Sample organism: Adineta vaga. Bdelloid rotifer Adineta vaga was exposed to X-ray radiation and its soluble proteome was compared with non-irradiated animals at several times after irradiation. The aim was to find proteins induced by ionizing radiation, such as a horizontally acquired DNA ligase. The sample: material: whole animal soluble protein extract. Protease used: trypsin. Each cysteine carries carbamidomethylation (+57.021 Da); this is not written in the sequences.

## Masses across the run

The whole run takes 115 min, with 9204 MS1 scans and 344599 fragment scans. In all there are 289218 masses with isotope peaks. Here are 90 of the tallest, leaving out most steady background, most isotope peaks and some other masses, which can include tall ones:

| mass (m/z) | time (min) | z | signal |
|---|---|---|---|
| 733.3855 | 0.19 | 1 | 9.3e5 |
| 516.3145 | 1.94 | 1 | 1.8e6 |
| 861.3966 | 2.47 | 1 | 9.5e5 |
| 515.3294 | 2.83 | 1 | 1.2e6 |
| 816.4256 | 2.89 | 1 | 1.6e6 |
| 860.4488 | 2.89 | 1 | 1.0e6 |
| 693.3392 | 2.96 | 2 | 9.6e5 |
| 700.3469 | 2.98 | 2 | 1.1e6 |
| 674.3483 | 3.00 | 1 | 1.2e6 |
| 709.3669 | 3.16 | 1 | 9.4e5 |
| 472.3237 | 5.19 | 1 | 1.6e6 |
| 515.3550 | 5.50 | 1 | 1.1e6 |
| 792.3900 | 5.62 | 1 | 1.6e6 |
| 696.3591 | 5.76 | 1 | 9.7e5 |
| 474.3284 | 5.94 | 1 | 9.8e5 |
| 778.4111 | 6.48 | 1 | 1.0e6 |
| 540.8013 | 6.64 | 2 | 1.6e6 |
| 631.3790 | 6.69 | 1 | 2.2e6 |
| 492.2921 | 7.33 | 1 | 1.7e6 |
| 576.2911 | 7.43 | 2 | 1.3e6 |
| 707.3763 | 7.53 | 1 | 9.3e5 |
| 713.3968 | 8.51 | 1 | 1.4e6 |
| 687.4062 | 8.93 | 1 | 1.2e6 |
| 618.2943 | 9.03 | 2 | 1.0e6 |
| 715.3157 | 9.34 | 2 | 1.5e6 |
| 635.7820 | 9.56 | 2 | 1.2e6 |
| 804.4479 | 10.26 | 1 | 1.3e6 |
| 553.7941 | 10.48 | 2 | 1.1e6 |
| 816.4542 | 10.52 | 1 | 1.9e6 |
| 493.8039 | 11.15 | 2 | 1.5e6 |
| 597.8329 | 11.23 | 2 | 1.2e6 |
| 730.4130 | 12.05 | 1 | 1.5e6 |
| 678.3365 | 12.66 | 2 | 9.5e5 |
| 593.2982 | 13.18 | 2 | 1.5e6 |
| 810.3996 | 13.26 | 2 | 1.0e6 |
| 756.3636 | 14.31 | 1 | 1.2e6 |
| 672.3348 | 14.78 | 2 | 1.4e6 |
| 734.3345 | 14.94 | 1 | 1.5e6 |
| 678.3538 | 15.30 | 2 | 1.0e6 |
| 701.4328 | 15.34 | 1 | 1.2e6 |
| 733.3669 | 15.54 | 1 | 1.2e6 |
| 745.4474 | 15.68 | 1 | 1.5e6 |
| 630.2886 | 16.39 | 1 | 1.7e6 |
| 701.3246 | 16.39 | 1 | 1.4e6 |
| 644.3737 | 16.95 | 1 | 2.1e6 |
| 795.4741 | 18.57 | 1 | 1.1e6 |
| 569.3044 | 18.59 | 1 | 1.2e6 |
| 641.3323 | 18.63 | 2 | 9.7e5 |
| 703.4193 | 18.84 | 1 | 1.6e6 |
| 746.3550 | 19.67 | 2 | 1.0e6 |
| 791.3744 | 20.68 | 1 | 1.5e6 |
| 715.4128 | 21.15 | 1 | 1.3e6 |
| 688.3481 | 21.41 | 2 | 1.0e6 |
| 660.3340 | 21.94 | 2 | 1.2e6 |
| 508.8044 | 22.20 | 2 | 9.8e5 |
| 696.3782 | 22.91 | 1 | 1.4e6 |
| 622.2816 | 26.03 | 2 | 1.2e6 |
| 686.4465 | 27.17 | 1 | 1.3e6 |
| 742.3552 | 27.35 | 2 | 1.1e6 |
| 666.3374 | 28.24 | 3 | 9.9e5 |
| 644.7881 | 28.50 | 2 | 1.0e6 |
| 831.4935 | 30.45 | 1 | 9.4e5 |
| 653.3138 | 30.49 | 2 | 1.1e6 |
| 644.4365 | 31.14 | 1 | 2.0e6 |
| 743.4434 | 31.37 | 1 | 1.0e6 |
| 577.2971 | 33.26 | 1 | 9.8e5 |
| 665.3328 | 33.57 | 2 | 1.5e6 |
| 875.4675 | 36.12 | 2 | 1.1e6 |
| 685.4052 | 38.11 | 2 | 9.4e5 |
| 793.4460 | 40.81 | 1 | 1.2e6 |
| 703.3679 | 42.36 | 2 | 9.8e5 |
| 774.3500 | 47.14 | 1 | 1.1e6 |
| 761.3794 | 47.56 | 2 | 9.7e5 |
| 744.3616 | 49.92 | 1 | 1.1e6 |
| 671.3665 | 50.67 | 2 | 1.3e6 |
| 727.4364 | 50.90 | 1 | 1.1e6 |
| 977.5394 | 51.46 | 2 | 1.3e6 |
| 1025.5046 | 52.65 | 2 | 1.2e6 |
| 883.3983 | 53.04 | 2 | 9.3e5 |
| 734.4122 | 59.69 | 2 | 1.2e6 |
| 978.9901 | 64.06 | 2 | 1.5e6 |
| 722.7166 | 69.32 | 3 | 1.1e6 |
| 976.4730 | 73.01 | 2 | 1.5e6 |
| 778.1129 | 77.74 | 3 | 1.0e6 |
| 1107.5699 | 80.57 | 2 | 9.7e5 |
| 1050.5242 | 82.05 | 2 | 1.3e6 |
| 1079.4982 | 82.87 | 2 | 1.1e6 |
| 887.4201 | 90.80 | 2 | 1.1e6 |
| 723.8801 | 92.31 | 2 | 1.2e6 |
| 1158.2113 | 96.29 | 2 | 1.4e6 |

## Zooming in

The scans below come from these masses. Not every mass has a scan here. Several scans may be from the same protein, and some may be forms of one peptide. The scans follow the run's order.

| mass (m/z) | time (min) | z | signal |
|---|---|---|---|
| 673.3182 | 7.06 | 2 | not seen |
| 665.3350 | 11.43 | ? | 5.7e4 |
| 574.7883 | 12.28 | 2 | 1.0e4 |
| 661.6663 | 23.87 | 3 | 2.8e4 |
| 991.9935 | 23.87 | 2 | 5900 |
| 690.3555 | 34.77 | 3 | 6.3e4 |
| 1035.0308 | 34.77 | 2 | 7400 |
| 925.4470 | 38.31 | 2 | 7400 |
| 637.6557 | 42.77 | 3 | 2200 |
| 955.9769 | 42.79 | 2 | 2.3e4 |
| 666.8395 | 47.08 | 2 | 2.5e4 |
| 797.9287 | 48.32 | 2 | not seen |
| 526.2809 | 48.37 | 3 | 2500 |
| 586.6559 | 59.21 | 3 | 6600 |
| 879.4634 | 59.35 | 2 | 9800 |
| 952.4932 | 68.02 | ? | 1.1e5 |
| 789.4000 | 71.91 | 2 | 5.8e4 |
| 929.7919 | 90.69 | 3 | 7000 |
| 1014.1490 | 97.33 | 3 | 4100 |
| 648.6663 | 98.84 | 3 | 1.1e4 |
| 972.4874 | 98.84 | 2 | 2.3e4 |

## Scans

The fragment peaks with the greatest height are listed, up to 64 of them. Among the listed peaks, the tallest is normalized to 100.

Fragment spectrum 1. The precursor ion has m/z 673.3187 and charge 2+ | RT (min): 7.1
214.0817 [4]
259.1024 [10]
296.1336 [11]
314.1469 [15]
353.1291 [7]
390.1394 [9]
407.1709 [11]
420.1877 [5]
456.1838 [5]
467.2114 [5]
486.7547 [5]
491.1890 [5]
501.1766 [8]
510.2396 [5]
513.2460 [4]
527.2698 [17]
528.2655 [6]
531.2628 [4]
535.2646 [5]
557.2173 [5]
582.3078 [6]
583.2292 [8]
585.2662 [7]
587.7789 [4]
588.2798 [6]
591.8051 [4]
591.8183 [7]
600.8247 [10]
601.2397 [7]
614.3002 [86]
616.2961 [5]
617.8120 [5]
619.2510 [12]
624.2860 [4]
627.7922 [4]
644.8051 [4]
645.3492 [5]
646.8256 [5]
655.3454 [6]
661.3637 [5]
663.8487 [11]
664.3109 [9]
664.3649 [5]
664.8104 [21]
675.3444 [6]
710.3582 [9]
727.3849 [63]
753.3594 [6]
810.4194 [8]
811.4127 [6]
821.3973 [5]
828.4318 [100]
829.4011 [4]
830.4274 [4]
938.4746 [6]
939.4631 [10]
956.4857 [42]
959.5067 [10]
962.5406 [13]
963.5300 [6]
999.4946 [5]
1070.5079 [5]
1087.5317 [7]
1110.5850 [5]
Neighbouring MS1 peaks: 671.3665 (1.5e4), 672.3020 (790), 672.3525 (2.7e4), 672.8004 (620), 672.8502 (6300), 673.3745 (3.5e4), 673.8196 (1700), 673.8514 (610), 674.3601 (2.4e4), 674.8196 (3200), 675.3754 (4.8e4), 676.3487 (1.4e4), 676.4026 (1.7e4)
Leading candidate: GGGSMQTISNTHR
Confidence in the match: firm, 99%
Peak identities: 259.1024 b4, 390.1394 b5, 501.1766 b6-NH3, 510.2396 y4-NH3, 527.2698 y4, 535.2646 y9-H2O(2+), 587.7789 y10(2+), 601.2397 b7-H2O, 614.3002 y5, 616.2961 y11(2+), 619.2510 b7, 644.8051 y12(2+), 664.3109 parent-H2O(2+), 664.8104 parent-NH3(2+), 710.3582 y6-NH3, 727.3849 y6, 810.4194 y7-H2O, 811.4127 y7-NH3, 828.4318 y7, 938.4746 y8-H2O, 939.4631 y8-NH3, 956.4857 y8, 1070.5079 y9-NH3, 1087.5317 y9

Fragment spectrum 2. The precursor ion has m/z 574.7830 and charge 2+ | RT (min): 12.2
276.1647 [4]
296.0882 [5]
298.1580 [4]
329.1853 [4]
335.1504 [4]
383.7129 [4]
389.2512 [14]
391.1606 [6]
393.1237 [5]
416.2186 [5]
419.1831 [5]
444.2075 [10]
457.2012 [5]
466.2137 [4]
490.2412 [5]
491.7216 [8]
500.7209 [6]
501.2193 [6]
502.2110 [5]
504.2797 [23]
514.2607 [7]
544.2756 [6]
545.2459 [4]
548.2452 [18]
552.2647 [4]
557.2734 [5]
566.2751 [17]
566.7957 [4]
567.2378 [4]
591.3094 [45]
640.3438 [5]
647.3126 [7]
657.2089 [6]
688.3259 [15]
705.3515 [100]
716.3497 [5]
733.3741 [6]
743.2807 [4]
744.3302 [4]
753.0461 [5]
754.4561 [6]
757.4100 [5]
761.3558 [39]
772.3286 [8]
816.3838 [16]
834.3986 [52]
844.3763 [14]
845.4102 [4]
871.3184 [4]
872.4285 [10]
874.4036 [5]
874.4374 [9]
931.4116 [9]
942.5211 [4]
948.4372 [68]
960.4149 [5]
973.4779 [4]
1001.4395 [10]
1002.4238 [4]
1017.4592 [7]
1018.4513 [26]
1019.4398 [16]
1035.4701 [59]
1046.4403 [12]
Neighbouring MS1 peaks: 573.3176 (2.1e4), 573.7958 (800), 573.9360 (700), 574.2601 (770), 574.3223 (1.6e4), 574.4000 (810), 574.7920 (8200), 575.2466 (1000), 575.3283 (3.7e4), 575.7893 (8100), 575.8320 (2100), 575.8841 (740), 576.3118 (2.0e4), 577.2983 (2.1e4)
Leading candidate: LSNENSDLTR
Confidence in the match: firm, 99%
Peak identities: 276.1647 y2, 389.2512 y3, 444.2075 b4, 466.2137 y8-NH3(2+), 504.2797 y4, 591.3094 y5, 688.3259 y6-NH3, 705.3515 y6, 743.2807 b7-NH3, 816.3838 y7-H2O, 834.3986 y7, 931.4116 y8-NH3, 948.4372 y8, 1017.4592 y9-H2O, 1018.4513 y9-NH3, 1035.4701 y9

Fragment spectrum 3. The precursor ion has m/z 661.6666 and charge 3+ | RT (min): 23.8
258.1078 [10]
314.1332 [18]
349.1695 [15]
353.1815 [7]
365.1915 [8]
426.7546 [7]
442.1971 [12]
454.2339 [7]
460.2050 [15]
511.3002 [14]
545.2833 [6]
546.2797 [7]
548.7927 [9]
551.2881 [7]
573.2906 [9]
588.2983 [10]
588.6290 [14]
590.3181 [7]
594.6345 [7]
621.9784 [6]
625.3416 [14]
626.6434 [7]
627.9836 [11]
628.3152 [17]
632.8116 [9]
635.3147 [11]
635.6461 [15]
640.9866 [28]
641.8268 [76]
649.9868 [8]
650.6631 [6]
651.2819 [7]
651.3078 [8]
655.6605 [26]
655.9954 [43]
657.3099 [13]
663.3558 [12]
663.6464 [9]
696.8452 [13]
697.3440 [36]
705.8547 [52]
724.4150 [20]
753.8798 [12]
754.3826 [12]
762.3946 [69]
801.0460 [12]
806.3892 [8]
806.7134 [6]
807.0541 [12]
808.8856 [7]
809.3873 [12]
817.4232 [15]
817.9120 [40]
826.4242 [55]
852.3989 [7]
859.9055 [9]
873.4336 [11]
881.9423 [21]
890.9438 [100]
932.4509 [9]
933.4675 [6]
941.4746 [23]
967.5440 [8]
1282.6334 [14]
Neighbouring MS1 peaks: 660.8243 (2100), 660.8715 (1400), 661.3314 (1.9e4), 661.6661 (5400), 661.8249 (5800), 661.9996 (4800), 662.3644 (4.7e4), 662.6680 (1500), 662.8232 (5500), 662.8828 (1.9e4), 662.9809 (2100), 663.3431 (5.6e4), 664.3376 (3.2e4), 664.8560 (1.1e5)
Leading candidate: TTEQLQGEEDKVNHLNK
Confidence in the match: firm, 99%
Peak identities: 258.1078 internal EQ, 314.1332 b3-H2O, 365.1915 internal NHL, 426.7546 y7(2+), 442.1971 b4-H2O, 460.2050 b4, 511.3002 y4, 548.7927 y9(2+), 551.2881 y14(3+), 573.2906 b5, 625.3416 y5, 627.9836 y16(3+), 628.3152 y16(3+) 13C, 632.8116 y11-H2O(2+), 641.8268 y11(2+), 655.6605 parent-H2O(3+), 655.9954 parent-NH3(3+), 696.8452 y12-H2O(2+), 697.3440 y12-NH3(2+), 705.8547 y12(2+), 724.4150 y6, 753.8798 y13-NH3(2+), 754.3826 y13-NH3(2+) 13C, 762.3946 y13(2+), 817.4232 y14-H2O(2+), 817.9120 y14-NH3(2+), 826.4242 y14(2+), 881.9423 y15-H2O(2+), 890.9438 y15(2+), 932.4509 y16-H2O(2+), 941.4746 y16(2+), 967.5440 y8, 1282.6334 y11

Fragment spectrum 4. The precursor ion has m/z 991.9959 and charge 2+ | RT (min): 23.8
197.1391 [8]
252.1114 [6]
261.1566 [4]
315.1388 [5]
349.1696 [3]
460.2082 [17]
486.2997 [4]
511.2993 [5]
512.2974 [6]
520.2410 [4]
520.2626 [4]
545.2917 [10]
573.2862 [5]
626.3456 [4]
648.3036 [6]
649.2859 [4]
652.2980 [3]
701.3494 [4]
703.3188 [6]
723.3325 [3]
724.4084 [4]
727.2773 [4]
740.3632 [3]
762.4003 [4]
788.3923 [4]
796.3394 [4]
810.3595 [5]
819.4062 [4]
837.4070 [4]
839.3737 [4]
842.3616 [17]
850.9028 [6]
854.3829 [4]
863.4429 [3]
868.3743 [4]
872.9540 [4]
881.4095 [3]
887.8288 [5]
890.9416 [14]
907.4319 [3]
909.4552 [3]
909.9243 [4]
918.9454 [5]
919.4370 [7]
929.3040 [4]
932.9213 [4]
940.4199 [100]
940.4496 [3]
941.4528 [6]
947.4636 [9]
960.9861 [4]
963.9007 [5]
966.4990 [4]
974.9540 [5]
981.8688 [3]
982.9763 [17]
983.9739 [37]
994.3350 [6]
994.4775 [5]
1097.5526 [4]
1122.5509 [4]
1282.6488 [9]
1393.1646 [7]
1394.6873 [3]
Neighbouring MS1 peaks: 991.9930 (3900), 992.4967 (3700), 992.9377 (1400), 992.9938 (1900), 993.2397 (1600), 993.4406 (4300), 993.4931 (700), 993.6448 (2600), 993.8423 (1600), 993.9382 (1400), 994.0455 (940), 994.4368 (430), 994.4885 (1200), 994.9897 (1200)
Same neutral mass as scan 3, at another charge and at about the same time. The peaks in common include scan 3's b4, b5, y4, y6, y11, y13(2+), y15(2+) and y16(2+).
Leading candidate: TTEQLQGEEDKVNHLNK
Confidence in the match: firm, 99%
Peak identities: 261.1566 y2, 460.2082 b4, 511.2993 y4, 545.2917 a5, 573.2862 b5, 701.3494 b6, 724.4084 y6, 740.3632 b7-H2O, 762.4003 y13(2+), 890.9416 y15(2+), 909.9243 b16-H2O(2+), 918.9454 b16(2+), 941.4528 y16(2+), 982.9763 parent-H2O(2+), 1282.6488 y11

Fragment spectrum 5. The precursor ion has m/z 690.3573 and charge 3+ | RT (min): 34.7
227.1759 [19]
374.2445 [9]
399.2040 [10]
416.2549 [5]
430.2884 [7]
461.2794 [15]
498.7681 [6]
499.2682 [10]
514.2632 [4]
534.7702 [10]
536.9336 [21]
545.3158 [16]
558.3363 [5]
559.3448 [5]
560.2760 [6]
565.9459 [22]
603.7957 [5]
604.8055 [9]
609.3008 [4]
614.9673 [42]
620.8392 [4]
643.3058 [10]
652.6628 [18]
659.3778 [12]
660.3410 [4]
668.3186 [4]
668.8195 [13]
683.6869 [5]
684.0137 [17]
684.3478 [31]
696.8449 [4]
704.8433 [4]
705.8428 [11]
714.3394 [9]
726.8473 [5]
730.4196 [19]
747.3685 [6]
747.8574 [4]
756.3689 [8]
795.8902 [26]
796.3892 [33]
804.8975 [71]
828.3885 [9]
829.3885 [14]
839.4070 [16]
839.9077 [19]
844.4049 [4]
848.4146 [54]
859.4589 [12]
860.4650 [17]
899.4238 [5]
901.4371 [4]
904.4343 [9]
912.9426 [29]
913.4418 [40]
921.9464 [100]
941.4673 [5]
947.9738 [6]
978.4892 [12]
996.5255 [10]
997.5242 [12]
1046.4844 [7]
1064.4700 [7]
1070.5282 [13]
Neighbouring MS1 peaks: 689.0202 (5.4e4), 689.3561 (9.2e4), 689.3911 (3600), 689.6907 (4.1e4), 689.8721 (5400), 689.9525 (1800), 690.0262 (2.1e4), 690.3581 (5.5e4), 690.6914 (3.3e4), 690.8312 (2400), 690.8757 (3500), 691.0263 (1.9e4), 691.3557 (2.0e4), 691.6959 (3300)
Leading candidate: RDLEEANLQHEATTAQLK with an M+2 precursor
Confidence in the match: firm, 98%
Peak identities: 514.2632 b4, 603.7957 b10(2+), 643.3058 b5, 668.3186 b11(2+), 668.8195 b11(2+) 13C, 683.6869 parent-H2O(3+), 684.0137 parent-NH3(3+), 684.3478 parent-NH3(3+) 13C, 714.3394 b6, 795.8902 b14-H2O(2+), 796.3892 b14-H2O(2+) 13C, 804.8975 b14(2+), 828.3885 b7, 829.3885 b7 13C, 904.4343 b16(2+), 941.4673 b8

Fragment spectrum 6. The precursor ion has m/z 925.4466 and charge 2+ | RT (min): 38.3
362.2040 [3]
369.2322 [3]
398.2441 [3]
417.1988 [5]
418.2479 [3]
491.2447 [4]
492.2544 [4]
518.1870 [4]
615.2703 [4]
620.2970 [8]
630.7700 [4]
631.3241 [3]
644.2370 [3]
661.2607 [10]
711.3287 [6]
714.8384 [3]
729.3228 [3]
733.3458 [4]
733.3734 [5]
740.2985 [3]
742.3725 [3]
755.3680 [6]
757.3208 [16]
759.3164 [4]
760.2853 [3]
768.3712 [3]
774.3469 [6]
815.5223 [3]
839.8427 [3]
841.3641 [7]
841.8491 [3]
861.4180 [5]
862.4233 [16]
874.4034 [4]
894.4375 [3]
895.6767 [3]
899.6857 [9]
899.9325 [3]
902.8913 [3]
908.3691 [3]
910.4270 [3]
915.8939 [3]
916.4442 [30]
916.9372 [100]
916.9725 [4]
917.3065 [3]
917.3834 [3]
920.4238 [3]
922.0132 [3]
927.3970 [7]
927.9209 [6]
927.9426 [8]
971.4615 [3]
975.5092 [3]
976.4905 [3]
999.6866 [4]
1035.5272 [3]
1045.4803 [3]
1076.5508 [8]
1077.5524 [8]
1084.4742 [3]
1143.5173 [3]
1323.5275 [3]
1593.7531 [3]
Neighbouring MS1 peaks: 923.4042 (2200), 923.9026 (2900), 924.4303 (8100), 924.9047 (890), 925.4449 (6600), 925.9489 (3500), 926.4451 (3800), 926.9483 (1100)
Leading candidate: QKCEDITIELEESQK
Confidence in the match: firm, 99%
Peak identities: 362.2040 y3, 417.1988 b3, 491.2447 y4, 620.2970 y5, 644.2370 b5-NH3, 661.2607 b5, 733.3734 y6, 757.3208 b6-NH3, 774.3469 b6, 861.4180 y14(2+), 862.4233 y7, 916.4442 parent-H2O(2+), 916.9372 parent-NH3(2+), 971.4615 b8-NH3, 975.5092 y8, 1076.5508 y9, 1077.5524 y9 13C, 1593.7531 y13

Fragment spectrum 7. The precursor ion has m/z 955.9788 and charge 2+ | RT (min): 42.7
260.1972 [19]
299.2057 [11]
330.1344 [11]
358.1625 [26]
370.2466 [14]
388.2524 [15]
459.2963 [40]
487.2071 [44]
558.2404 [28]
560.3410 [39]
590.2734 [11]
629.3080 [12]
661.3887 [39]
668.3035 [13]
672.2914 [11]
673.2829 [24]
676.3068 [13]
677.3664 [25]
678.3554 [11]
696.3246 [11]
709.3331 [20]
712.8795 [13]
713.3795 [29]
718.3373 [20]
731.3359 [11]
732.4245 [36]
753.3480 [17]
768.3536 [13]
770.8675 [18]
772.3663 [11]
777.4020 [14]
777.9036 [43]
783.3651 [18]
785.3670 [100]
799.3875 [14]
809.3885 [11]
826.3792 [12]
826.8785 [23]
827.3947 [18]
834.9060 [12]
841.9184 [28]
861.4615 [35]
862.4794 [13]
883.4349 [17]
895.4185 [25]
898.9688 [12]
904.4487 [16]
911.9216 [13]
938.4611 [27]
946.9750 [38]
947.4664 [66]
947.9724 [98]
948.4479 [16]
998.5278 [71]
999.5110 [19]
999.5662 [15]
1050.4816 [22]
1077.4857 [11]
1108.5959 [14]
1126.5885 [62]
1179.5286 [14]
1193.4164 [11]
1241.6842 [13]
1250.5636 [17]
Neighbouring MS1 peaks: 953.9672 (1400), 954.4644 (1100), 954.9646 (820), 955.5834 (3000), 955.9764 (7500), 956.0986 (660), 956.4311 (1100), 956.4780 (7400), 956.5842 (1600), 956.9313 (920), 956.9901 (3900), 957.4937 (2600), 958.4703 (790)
Leading candidate: DLEEANLQHEATTAQLK
Confidence in the match: firm, 99%
Peak identities: 260.1972 y2, 358.1625 b3, 370.2466 y3-H2O, 388.2524 y3, 459.2963 y4, 487.2071 b4, 558.2404 b5, 560.3410 y5, 590.2734 b10(2+), 661.3887 y6, 672.2914 b6, 676.3068 b12(2+), 677.3664 y12(2+), 712.8795 y13(2+), 732.4245 y7, 753.3480 b14-H2O(2+), 768.3536 b7-NH3, 777.4020 y14(2+), 785.3670 b7, 826.3792 b15(2+), 826.8785 b15(2+) 13C, 841.9184 y15(2+), 861.4615 y8, 895.4185 b8-H2O, 946.9750 parent-H2O(2+), 947.4664 parent-NH3(2+), 947.9724 parent-NH3(2+) 13C, 998.5278 y9, 1050.4816 b9, 1126.5885 y10, 1179.5286 b10, 1250.5636 b11

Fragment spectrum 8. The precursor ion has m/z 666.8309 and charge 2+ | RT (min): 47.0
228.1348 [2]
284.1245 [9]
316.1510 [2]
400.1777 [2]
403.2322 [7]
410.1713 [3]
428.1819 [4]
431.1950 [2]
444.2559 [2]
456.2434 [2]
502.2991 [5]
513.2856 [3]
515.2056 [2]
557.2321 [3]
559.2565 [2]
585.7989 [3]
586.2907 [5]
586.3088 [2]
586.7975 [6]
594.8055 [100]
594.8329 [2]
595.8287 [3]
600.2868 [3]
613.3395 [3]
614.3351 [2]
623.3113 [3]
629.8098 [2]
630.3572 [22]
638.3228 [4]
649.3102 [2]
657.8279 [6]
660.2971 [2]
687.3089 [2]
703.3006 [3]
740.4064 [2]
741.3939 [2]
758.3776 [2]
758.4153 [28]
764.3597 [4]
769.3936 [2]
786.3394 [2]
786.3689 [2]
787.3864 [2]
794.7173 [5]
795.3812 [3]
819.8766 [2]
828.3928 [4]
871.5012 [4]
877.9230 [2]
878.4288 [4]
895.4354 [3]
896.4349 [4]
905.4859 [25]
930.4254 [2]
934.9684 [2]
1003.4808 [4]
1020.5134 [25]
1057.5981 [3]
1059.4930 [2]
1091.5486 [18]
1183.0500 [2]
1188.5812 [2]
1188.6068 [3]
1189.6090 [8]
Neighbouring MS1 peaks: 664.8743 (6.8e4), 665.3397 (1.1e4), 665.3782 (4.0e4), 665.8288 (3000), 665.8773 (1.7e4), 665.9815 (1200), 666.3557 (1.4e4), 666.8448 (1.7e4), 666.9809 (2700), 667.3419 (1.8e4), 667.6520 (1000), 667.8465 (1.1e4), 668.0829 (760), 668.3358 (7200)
Leading candidate: GSPADFQQVIDR
Confidence in the match: firm, 99%
Peak identities: 228.1348 internal QV, 284.1245 internal PAD, 403.2322 y3, 410.1713 b5-H2O, 428.1819 b5, 431.1950 internal PADF, 456.2434 internal QVID, 502.2991 y4, 557.2321 b6-H2O, 559.2565 internal PADFQ, 585.7989 y10-H2O(2+), 586.2907 y10-NH3(2+), 586.7975 y10-NH3(2+) 13C, 594.8055 y10(2+), 613.3395 y5-NH3, 629.8098 y11-NH3(2+), 630.3572 y5, 638.3228 y11(2+), 657.8279 parent-H2O(2+), 687.3089 internal PADFQQ, 703.3006 b7, 740.4064 y6-H2O, 741.3939 y6-NH3, 758.4153 y6, 905.4859 y7, 930.4254 b9, 1003.4808 y8-NH3, 1020.5134 y8, 1091.5486 y9, 1188.6068 y10

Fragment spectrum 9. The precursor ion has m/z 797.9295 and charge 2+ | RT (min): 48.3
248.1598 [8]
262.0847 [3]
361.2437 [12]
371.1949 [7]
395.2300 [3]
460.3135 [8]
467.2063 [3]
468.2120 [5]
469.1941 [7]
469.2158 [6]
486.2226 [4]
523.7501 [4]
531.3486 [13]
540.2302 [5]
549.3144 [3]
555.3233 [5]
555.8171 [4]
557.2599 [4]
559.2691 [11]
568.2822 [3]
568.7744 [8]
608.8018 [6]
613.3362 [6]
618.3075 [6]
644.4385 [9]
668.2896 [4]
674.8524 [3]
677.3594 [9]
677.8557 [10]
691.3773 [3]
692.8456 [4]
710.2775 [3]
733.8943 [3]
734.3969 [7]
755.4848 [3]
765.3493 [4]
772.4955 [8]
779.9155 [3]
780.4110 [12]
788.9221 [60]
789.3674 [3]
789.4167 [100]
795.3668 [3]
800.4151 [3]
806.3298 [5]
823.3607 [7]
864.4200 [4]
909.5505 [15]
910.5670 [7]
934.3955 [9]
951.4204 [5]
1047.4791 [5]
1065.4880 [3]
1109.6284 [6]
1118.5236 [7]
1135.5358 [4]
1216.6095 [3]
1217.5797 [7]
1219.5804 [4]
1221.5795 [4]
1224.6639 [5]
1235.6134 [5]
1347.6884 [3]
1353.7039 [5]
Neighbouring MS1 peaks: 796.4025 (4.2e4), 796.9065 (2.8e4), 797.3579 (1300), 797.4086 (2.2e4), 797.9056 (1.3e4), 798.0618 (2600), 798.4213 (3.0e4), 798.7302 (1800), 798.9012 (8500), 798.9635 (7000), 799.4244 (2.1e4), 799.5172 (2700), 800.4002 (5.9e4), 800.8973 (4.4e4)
Leading candidate: QLEDAEHQIAVLTK
Confidence in the match: firm, 99%
Peak identities: 248.1598 y2, 361.2437 y3, 371.1949 b3, 460.3135 y4, 467.2063 b8-H2O(2+), 468.2120 b4-H2O, 469.1941 b4-NH3, 486.2226 b4, 523.7501 b9-H2O(2+), 531.3486 y5, 540.2302 b5-NH3, 555.3233 y10(2+), 557.2599 b5, 559.2691 b10-H2O(2+), 568.2822 b10(2+), 608.8018 b11-H2O(2+), 644.4385 y6, 668.2896 b6-H2O, 677.3594 y12(2+), 677.8557 y12(2+) 13C, 733.8943 y13(2+), 772.4955 y7, 788.9221 parent-H2O(2+), 789.4167 parent-NH3(2+), 795.3668 a7, 806.3298 b7-NH3, 823.3607 b7, 909.5505 y8, 934.3955 b8-NH3, 951.4204 b8, 1047.4791 b9-NH3, 1109.6284 y10, 1118.5236 b10-NH3, 1135.5358 b10, 1216.6095 b11-H2O, 1217.5797 b11-NH3, 1224.6639 y11, 1347.6884 b12, 1353.7039 y12

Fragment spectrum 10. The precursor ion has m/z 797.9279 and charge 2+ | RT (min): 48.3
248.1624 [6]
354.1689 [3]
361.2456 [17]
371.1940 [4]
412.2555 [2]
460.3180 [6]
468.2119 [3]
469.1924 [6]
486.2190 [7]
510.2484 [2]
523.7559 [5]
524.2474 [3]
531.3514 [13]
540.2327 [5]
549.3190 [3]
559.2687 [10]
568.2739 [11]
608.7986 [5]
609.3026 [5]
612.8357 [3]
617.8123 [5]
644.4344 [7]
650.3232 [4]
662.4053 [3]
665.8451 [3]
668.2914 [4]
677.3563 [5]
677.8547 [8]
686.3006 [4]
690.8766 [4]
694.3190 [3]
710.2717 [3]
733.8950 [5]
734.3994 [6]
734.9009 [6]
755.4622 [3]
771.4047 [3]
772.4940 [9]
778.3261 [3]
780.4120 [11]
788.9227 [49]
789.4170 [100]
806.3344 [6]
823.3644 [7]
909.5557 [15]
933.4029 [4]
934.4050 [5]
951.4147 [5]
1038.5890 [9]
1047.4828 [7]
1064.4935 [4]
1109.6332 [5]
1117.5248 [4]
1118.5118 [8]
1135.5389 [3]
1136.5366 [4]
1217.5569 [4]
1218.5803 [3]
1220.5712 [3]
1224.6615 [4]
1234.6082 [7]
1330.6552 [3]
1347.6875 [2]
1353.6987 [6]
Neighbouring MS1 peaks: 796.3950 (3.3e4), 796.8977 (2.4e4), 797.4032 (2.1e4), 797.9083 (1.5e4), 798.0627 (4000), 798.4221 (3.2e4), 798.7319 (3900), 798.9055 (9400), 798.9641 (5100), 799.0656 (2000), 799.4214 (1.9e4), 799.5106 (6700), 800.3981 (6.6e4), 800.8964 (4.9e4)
Same precursor as scan 9 and at about the same time. The peaks in common include that scan's y6, y7, y8, y10, y11, y12, y12(2+) and y13(2+).
Leading candidate: QLEDAEHQIAVLTK
Confidence in the match: firm, 99%
Peak identities: 248.1624 y2, 354.1689 b3-NH3, 361.2456 y3, 371.1940 b3, 412.2555 internal QIAV, 460.3180 y4, 468.2119 b4-H2O, 469.1924 b4-NH3, 486.2190 b4, 523.7559 b9-H2O(2+), 524.2474 b9-NH3(2+), 531.3514 y5, 540.2327 b5-NH3, 559.2687 b10-H2O(2+), 568.2739 b10(2+), 608.7986 b11-H2O(2+), 609.3026 b11-NH3(2+), 612.8357 y11(2+), 617.8123 b11(2+), 644.4344 y6, 665.8451 b12-NH3(2+), 668.2914 b6-H2O, 677.3563 y12(2+), 677.8547 y12(2+) 13C, 686.3006 b6, 733.8950 y13(2+), 734.3994 y13(2+) 13C, 734.9009 y13(2+) 13C2, 755.4622 y7-NH3, 772.4940 y7, 788.9227 parent-H2O(2+), 789.4170 parent-NH3(2+), 806.3344 b7-NH3, 823.3644 b7, 909.5557 y8, 933.4029 b8-H2O, 934.4050 b8-NH3, 951.4147 b8, 1038.5890 y9, 1047.4828 b9-NH3, 1064.4935 b9, 1109.6332 y10, 1117.5248 b10-H2O, 1118.5118 b10-NH3, 1135.5389 b10, 1136.5366 b10 13C, 1224.6615 y11, 1234.6082 b11, 1330.6552 b12-NH3, 1347.6875 b12, 1353.6987 y12

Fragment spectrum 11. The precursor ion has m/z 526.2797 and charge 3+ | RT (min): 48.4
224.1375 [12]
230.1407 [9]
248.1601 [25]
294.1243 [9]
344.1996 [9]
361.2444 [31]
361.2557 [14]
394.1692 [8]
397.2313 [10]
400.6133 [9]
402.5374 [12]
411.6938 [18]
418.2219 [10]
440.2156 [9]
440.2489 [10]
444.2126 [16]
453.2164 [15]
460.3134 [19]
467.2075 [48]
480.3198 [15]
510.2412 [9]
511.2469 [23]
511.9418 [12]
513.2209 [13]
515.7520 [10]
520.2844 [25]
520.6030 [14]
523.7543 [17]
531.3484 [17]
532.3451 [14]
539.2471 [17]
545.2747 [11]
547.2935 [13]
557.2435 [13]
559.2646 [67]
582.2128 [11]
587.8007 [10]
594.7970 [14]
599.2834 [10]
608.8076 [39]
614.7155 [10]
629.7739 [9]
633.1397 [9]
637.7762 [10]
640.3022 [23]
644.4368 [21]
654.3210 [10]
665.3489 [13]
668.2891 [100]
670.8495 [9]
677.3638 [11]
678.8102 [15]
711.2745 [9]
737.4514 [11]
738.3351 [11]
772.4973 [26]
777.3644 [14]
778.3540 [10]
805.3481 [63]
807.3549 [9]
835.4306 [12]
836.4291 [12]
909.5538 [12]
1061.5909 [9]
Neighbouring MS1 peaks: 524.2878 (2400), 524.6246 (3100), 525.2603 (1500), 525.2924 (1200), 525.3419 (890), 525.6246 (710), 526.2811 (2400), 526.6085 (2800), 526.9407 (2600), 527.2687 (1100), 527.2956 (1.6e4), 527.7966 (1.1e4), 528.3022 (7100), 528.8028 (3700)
Leading candidate: QLEDAE[-18.0106]HQIAVLTK
Confidence in the match: tentative, 45%
Competing matches: QLED[-18.0106]AEHQIAVLTK (speculative, 20%); QLE[-18.0106]DAEHQIAVLTK (speculative, 20%)
The peaks do not settle the modification site.
Peak identities (first sequence): 224.1375 b2-H2O, 248.1601 y2, 361.2444 y3, 394.1692 b7-H2O(2+), 460.3134 y4, 467.2075 b8(2+), 520.2844 parent-H2O(3+), 520.6030 parent-NH3(3+), 523.7543 b9(2+), 531.3484 y5, 539.2471 b5-H2O, 559.2646 b10(2+), 608.8076 b11(2+), 644.4368 y6, 665.3489 b12(2+), 668.2891 b6, 772.4973 y7, 805.3481 b7, 909.5538 y8

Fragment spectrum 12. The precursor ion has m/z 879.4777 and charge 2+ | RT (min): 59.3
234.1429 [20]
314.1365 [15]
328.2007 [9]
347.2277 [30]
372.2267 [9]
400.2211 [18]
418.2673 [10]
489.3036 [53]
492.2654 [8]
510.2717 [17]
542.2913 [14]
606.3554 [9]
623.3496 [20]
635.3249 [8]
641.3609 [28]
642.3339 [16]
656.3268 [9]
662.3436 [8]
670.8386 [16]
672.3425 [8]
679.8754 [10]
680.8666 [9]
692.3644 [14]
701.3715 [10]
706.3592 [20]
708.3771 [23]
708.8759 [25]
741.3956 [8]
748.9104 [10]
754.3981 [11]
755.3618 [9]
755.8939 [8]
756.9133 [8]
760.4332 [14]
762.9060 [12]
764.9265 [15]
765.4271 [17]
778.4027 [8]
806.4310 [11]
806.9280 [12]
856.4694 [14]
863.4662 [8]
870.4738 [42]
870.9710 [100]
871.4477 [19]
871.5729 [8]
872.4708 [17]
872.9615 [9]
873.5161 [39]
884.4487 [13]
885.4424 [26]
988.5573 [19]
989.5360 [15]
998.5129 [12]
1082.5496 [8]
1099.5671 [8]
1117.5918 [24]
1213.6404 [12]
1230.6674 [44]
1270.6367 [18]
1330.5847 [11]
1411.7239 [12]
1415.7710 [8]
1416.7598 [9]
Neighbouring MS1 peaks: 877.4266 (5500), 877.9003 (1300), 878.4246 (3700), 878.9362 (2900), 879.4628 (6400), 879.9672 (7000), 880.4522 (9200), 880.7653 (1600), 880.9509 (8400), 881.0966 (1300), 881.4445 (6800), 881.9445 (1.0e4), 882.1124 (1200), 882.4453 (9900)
Leading candidate: AGTLGQLEDLRDAALSK
Confidence in the match: firm, 99%
Peak identities: 234.1429 y2, 347.2277 y3, 372.2267 a5, 400.2211 b5, 418.2673 y4, 489.3036 y5, 510.2717 b6-H2O, 623.3496 b7-H2O, 635.3249 b12(2+), 641.3609 b7, 662.3436 b13-NH3(2+), 670.8386 b13(2+), 679.8754 y12(2+), 706.3592 b14(2+), 708.3771 y13(2+), 708.8759 y13(2+) 13C, 754.3981 b15-NH3(2+), 760.4332 y7, 762.9060 b15(2+), 764.9265 y14(2+), 765.4271 y14(2+) 13C, 806.4310 b16(2+), 806.9280 y15-NH3(2+), 870.4738 parent-H2O(2+), 870.9710 parent-NH3(2+), 873.5161 y8, 885.4424 b9, 988.5573 y9, 998.5129 b10, 1099.5671 y10-H2O, 1117.5918 y10, 1213.6404 y11-NH3, 1230.6674 y11, 1411.7239 b14, 1415.7710 y13

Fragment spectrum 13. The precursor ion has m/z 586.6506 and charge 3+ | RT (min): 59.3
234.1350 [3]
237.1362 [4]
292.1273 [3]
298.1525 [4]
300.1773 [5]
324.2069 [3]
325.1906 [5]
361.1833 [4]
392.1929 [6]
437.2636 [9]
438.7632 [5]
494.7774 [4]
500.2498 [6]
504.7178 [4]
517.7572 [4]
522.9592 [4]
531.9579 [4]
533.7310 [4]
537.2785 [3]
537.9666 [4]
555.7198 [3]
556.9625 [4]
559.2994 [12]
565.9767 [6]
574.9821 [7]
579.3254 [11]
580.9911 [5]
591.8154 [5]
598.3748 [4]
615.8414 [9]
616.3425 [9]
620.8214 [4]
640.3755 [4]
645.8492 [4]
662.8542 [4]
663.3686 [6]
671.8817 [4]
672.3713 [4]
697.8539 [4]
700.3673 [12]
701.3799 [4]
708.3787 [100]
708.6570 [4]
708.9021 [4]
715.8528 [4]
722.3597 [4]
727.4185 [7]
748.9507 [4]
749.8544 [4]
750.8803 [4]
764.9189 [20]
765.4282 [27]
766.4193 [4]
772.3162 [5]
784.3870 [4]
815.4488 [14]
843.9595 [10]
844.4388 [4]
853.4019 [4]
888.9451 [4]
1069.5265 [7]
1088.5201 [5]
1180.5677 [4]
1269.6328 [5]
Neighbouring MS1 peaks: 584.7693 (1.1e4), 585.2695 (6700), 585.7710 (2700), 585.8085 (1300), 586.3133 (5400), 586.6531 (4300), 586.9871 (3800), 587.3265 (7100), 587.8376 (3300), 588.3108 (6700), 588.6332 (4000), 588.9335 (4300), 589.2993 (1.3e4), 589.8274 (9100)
Leading candidate: AGTLGQLEDLRDAALSK
Confidence in the match: firm, 99%
Peak identities: 325.1906 b4-H2O, 437.2636 y8(2+), 494.7774 y9(2+), 500.2498 internal DLRD, 559.2994 y10(2+), 615.8414 y11(2+), 616.3425 y11(2+) 13C, 697.8539 b14-NH3(2+), 708.3787 y13(2+), 764.9189 y14(2+), 815.4488 y15(2+), 843.9595 y16(2+)

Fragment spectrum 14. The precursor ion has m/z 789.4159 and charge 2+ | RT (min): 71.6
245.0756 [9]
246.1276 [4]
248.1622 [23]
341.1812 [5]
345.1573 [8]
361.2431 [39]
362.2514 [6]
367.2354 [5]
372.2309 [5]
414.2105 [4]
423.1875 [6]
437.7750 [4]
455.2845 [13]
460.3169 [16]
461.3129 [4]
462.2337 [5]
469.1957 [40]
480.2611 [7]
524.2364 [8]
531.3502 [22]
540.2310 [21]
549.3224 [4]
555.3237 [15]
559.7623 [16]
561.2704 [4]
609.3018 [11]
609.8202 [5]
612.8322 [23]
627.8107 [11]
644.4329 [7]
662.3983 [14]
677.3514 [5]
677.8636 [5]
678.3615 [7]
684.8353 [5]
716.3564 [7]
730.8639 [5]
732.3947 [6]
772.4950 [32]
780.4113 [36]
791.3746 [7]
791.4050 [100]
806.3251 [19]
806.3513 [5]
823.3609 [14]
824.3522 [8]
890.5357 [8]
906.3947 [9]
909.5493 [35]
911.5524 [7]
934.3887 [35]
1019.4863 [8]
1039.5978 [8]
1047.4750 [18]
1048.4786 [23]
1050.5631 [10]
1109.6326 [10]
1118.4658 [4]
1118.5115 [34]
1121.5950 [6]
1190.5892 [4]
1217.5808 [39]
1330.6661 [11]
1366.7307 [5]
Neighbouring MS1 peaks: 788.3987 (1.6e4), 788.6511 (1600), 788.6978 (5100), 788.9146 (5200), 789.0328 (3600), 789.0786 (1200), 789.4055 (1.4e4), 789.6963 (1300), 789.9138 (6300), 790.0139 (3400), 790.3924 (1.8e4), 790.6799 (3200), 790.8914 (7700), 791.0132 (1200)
Compared with scan 10, the neutral mass is about 17.02 Da lighter. Recurring here: that scan's y4, y5, y6, y7, y8, y10, y11(2+) and y12(2+). Moved by the same mass: that scan's b4 to 469.1957, b7 to 806.3251, b8 to 934.3887, b9 to 1047.4750, b10 to 1118.5115.
Leading candidate: [-17.0265]-QLEDAEHQIAVLTK
Confidence in the match: firm, 99%
Peak identities: 245.0756 internal ED, 248.1622 y2, 361.2431 y3, 455.2845 y8(2+), 460.3169 y4, 469.1957 b4, 524.2364 b9(2+), 531.3502 y5, 540.2310 b5, 555.3237 y10(2+), 559.7623 b10(2+), 609.3018 b11(2+), 612.8322 y11(2+), 644.4329 y6, 677.3514 y12(2+), 716.3564 b13(2+), 772.4950 y7, 780.4113 parent-H2O(2+), 806.3251 b7, 906.3947 a8, 909.5493 y8, 934.3887 b8, 1019.4863 a9, 1047.4750 b9, 1048.4786 b9 13C, 1109.6326 y10, 1118.5115 b10, 1217.5808 b11, 1330.6661 b12

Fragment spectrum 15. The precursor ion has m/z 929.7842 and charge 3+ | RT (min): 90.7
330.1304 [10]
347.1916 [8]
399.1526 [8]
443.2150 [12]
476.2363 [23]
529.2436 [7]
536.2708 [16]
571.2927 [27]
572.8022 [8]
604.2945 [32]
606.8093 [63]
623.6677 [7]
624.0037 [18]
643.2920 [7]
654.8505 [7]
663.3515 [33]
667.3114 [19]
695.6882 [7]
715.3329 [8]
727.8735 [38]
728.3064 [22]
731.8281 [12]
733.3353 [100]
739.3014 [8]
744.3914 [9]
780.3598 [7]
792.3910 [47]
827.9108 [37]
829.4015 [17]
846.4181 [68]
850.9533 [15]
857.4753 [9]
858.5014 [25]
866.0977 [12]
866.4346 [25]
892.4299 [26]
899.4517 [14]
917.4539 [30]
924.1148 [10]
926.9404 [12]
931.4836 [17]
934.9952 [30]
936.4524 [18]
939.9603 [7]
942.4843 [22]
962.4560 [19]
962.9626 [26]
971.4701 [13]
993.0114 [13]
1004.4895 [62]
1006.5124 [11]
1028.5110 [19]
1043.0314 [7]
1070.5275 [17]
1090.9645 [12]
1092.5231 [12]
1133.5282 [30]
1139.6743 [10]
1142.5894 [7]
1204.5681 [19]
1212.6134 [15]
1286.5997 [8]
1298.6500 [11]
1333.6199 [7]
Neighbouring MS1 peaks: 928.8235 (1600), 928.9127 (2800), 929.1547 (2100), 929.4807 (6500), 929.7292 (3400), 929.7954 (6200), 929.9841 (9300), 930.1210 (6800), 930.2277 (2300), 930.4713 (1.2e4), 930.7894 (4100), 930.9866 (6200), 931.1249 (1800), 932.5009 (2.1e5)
Leading candidate: AELEKEELQAALEEAESALEQEEAK
Confidence in the match: firm, 99%
Peak identities: 330.1304 internal EEA, 347.1916 y3, 443.2150 b4, 476.2363 y4, 571.2927 b10(2+), 604.2945 y5, 606.8093 b11(2+), 654.8505 b12-NH3(2+), 663.3515 b12(2+), 667.3114 y12(2+), 715.3329 y6-H2O, 727.8735 b13(2+), 731.8281 y13(2+), 733.3353 y6, 792.3910 b14(2+), 827.9108 b15(2+), 829.4015 b7, 846.4181 y7, 892.4299 b16(2+), 899.4517 y8-H2O, 917.4539 y8, 924.1148 parent-NH3(3+), 926.9404 b17-H2O(2+), 942.4843 b8, 962.4560 b18-H2O(2+), 962.9626 b18-NH3(2+), 971.4701 b18(2+), 1004.4895 y9, 1070.5275 b9, 1092.5231 b20(2+), 1133.5282 y10, 1204.5681 y11, 1212.6134 b11, 1333.6199 y12

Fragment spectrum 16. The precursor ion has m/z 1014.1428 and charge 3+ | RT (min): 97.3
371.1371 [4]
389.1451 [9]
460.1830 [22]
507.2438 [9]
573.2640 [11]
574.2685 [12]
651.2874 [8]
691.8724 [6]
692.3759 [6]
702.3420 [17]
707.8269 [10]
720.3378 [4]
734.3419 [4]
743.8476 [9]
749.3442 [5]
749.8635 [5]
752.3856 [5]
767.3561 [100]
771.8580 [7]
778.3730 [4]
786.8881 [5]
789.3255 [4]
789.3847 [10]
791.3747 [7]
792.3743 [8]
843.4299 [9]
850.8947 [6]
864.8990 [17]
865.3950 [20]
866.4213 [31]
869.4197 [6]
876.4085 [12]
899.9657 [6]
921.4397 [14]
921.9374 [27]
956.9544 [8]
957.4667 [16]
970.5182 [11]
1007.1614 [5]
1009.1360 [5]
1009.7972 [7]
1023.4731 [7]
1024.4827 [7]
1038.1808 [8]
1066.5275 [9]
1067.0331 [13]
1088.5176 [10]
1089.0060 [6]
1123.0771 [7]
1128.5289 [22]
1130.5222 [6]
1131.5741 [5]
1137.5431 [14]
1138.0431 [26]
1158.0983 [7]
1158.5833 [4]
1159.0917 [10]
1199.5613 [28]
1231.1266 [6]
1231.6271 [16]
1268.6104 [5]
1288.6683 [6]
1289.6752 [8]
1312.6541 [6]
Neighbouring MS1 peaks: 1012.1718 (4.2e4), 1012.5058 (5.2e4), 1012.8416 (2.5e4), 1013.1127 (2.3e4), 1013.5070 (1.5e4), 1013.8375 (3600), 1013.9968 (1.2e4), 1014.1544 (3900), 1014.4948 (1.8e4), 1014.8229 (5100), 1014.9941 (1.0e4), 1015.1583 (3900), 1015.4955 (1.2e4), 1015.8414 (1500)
Leading candidate: ICHSVGGGSDISMLAGWLADFVPYTSDGK
Confidence in the match: good, 90%
Peak identities: 507.2438 y5, 651.2874 b13(2+), 707.8269 b14(2+), 734.3419 b15-H2O(2+), 749.3442 y7-H2O, 749.8635 y13(2+), 767.3561 y7, 771.8580 b16(2+), 778.3730 y14(2+), 864.8990 b17(2+), 865.3950 b17(2+) 13C, 866.4213 y8, 921.4397 b18(2+), 921.9374 b18(2+) 13C, 956.9544 b19(2+), 1128.5289 y10, 1137.5431 b22(2+), 1138.0431 b22(2+) 13C, 1199.5613 y11, 1312.6541 y12

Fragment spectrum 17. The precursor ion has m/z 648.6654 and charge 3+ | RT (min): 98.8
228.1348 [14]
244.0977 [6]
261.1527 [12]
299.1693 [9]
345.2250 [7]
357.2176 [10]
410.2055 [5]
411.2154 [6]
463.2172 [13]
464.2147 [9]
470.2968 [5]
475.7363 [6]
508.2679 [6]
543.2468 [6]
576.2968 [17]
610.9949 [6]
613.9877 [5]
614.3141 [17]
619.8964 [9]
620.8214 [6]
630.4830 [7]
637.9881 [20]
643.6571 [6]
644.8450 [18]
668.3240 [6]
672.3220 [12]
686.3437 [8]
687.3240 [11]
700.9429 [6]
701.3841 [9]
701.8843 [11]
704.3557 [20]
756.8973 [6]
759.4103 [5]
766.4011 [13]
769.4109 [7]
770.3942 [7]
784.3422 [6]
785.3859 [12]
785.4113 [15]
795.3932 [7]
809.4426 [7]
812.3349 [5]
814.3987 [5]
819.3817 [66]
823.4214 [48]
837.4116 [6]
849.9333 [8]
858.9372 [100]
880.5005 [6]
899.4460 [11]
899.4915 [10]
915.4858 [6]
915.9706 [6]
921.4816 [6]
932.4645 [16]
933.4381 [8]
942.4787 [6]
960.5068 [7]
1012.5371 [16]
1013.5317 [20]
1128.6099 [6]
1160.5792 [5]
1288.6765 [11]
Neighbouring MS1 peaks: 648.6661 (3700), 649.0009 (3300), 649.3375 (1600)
Leading candidate: NLADEIKDLLDQLSDGGK
Confidence in the match: firm, 99%
Peak identities: 228.1348 b2, 261.1527 y3, 299.1693 b3, 463.2172 y5, 470.2968 internal IKDL, 543.2468 b5, 576.2968 y6, 620.8214 b11(2+), 644.8450 y12(2+), 686.3437 y7-H2O, 687.3240 y7-NH3, 701.3841 y13(2+), 701.8843 y13(2+) 13C, 704.3557 y7, 756.8973 y14-H2O(2+), 766.4011 b7-H2O, 814.3987 y15-H2O(2+), 819.3817 y8, 823.4214 y15(2+), 849.9333 y16-H2O(2+), 858.9372 y16(2+), 899.4460 b8, 915.4858 y17(2+), 932.4645 y9, 1012.5371 b9, 1013.5317 b9 13C, 1160.5792 y11, 1288.6765 y12

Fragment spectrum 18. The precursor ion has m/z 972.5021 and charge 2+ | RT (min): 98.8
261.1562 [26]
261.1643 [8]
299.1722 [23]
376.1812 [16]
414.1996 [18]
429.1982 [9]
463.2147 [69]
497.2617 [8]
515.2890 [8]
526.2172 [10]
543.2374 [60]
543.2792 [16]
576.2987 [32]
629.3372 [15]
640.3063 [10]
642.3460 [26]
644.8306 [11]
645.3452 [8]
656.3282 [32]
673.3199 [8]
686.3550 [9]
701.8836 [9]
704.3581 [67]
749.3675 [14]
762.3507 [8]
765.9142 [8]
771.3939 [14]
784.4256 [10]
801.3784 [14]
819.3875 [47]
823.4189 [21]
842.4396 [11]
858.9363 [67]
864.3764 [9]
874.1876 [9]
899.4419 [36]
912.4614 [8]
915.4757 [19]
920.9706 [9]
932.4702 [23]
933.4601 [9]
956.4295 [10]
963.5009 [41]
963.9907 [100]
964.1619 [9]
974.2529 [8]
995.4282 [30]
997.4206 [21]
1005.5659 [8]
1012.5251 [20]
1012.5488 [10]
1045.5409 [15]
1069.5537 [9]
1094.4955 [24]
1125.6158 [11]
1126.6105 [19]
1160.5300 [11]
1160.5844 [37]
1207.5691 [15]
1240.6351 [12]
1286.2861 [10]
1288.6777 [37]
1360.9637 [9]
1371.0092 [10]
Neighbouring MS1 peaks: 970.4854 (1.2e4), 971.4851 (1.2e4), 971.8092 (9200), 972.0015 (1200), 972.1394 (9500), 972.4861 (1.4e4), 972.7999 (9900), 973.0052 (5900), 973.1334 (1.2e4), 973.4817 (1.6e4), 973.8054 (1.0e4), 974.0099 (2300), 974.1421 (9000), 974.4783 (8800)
Same neutral mass as scan 17, in a different charge state and at about the same time. Shared peaks include that scan's y8, y9, y11, y12, y12(2+), y15(2+), y16(2+) and y17(2+).
Leading candidate: NLADEIKDLLDQLSDGGK
Confidence in the match: firm, 99%
Peak identities: 261.1562 y3, 299.1722 b3, 376.1812 y4, 414.1996 b4, 429.1982 internal LADE, 463.2147 y5, 526.2172 b5-NH3, 543.2374 b5, 576.2987 y6, 644.8306 y12(2+), 656.3282 b6, 686.3550 y7-H2O, 704.3581 y7, 765.9142 y14(2+), 784.4256 b7, 801.3784 y8-H2O, 819.3875 y8, 823.4189 y15(2+), 842.4396 b15(2+), 858.9363 y16(2+), 899.4419 b8, 915.4757 y17(2+), 932.4702 y9, 963.5009 parent-H2O(2+), 963.9907 parent-NH3(2+), 1012.5251 b9, 1045.5409 y10, 1125.6158 b10, 1160.5844 y11, 1240.6351 b11, 1288.6777 y12

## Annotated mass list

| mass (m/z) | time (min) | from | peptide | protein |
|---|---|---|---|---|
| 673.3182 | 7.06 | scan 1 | GGGSMQTISNTHR | Myosin motor domain-containing protein (A0A816ED03) |
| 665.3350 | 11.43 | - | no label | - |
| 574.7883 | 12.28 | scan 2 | LSNENSDLTR | Myosin motor domain-containing protein (A0A816ED03) |
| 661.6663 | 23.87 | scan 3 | TTEQLQGEEDKVNHLNK | Myosin motor domain-containing protein (A0A816ED03) |
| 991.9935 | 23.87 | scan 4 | TTEQLQGEEDKVNHLNK | Myosin motor domain-containing protein (A0A816ED03) |
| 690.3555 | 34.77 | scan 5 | RDLEEANLQHEATTAQLK with an M+2 precursor | Myosin motor domain-containing protein (A0A816ED03) |
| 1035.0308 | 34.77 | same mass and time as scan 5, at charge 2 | RDLEEANLQHEATTAQLK with an M+2 precursor | Myosin motor domain-containing protein (A0A816ED03) |
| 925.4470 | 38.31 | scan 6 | QKCEDITIELEESQK | Myosin motor domain-containing protein (A0A816ED03) |
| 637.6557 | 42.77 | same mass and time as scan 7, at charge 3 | DLEEANLQHEATTAQLK | Myosin motor domain-containing protein (A0A816ED03) |
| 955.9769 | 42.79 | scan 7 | DLEEANLQHEATTAQLK | Myosin motor domain-containing protein (A0A816ED03) |
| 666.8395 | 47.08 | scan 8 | GSPADFQQVIDR | DUF4419 domain-containing protein (A0A814Y1C5) |
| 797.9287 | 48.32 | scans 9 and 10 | QLEDAEHQIAVLTK | Myosin motor domain-containing protein (A0A816ED03) |
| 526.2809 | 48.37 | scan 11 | QLEDAE[-18.0106]HQIAVLTK (site uncertain) | Myosin motor domain-containing protein (A0A816ED03) |
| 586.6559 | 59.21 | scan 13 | AGTLGQLEDLRDAALSK | Myosin motor domain-containing protein (A0A816ED03) |
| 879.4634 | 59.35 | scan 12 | AGTLGQLEDLRDAALSK | Myosin motor domain-containing protein (A0A816ED03) |
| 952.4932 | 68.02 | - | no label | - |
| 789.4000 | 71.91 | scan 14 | [-17.0265]-QLEDAEHQIAVLTK | Myosin motor domain-containing protein (A0A816ED03) |
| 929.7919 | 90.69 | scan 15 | AELEKEELQAALEEAESALEQEEAK | Myosin motor domain-containing protein (A0A816ED03) |
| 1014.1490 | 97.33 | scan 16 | ICHSVGGGSDISMLAGWLADFVPYTSDGK | DUF4419 domain-containing protein (A0A814Y1C5) |
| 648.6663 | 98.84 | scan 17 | NLADEIKDLLDQLSDGGK | Myosin motor domain-containing protein (A0A816ED03) |
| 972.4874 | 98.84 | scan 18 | NLADEIKDLLDQLSDGGK | Myosin motor domain-containing protein (A0A816ED03) |

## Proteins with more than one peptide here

- Scans 1, 2, 3, 4, 5, 6, 7, 9, 10, 11, 12, 13, 14, 15, 17 and 18: 10 peptides of Myosin motor domain-containing protein (XAT740_LOCUS54168, A0A816ED03, Adineta ricciae). These scans cover residues 285-297, 411-427, 650-666, 820-837, 924-947, 1102-1116, 1148-1165 and 1177-1201 of its 1219 residues.
- Scans 8 and 16: 2 peptides of DUF4419 domain-containing protein (BJG266_LOCUS24618, A0A814Y1C5, Adineta steineri). These scans cover residues 212-223 and 264-292 of its 375 residues.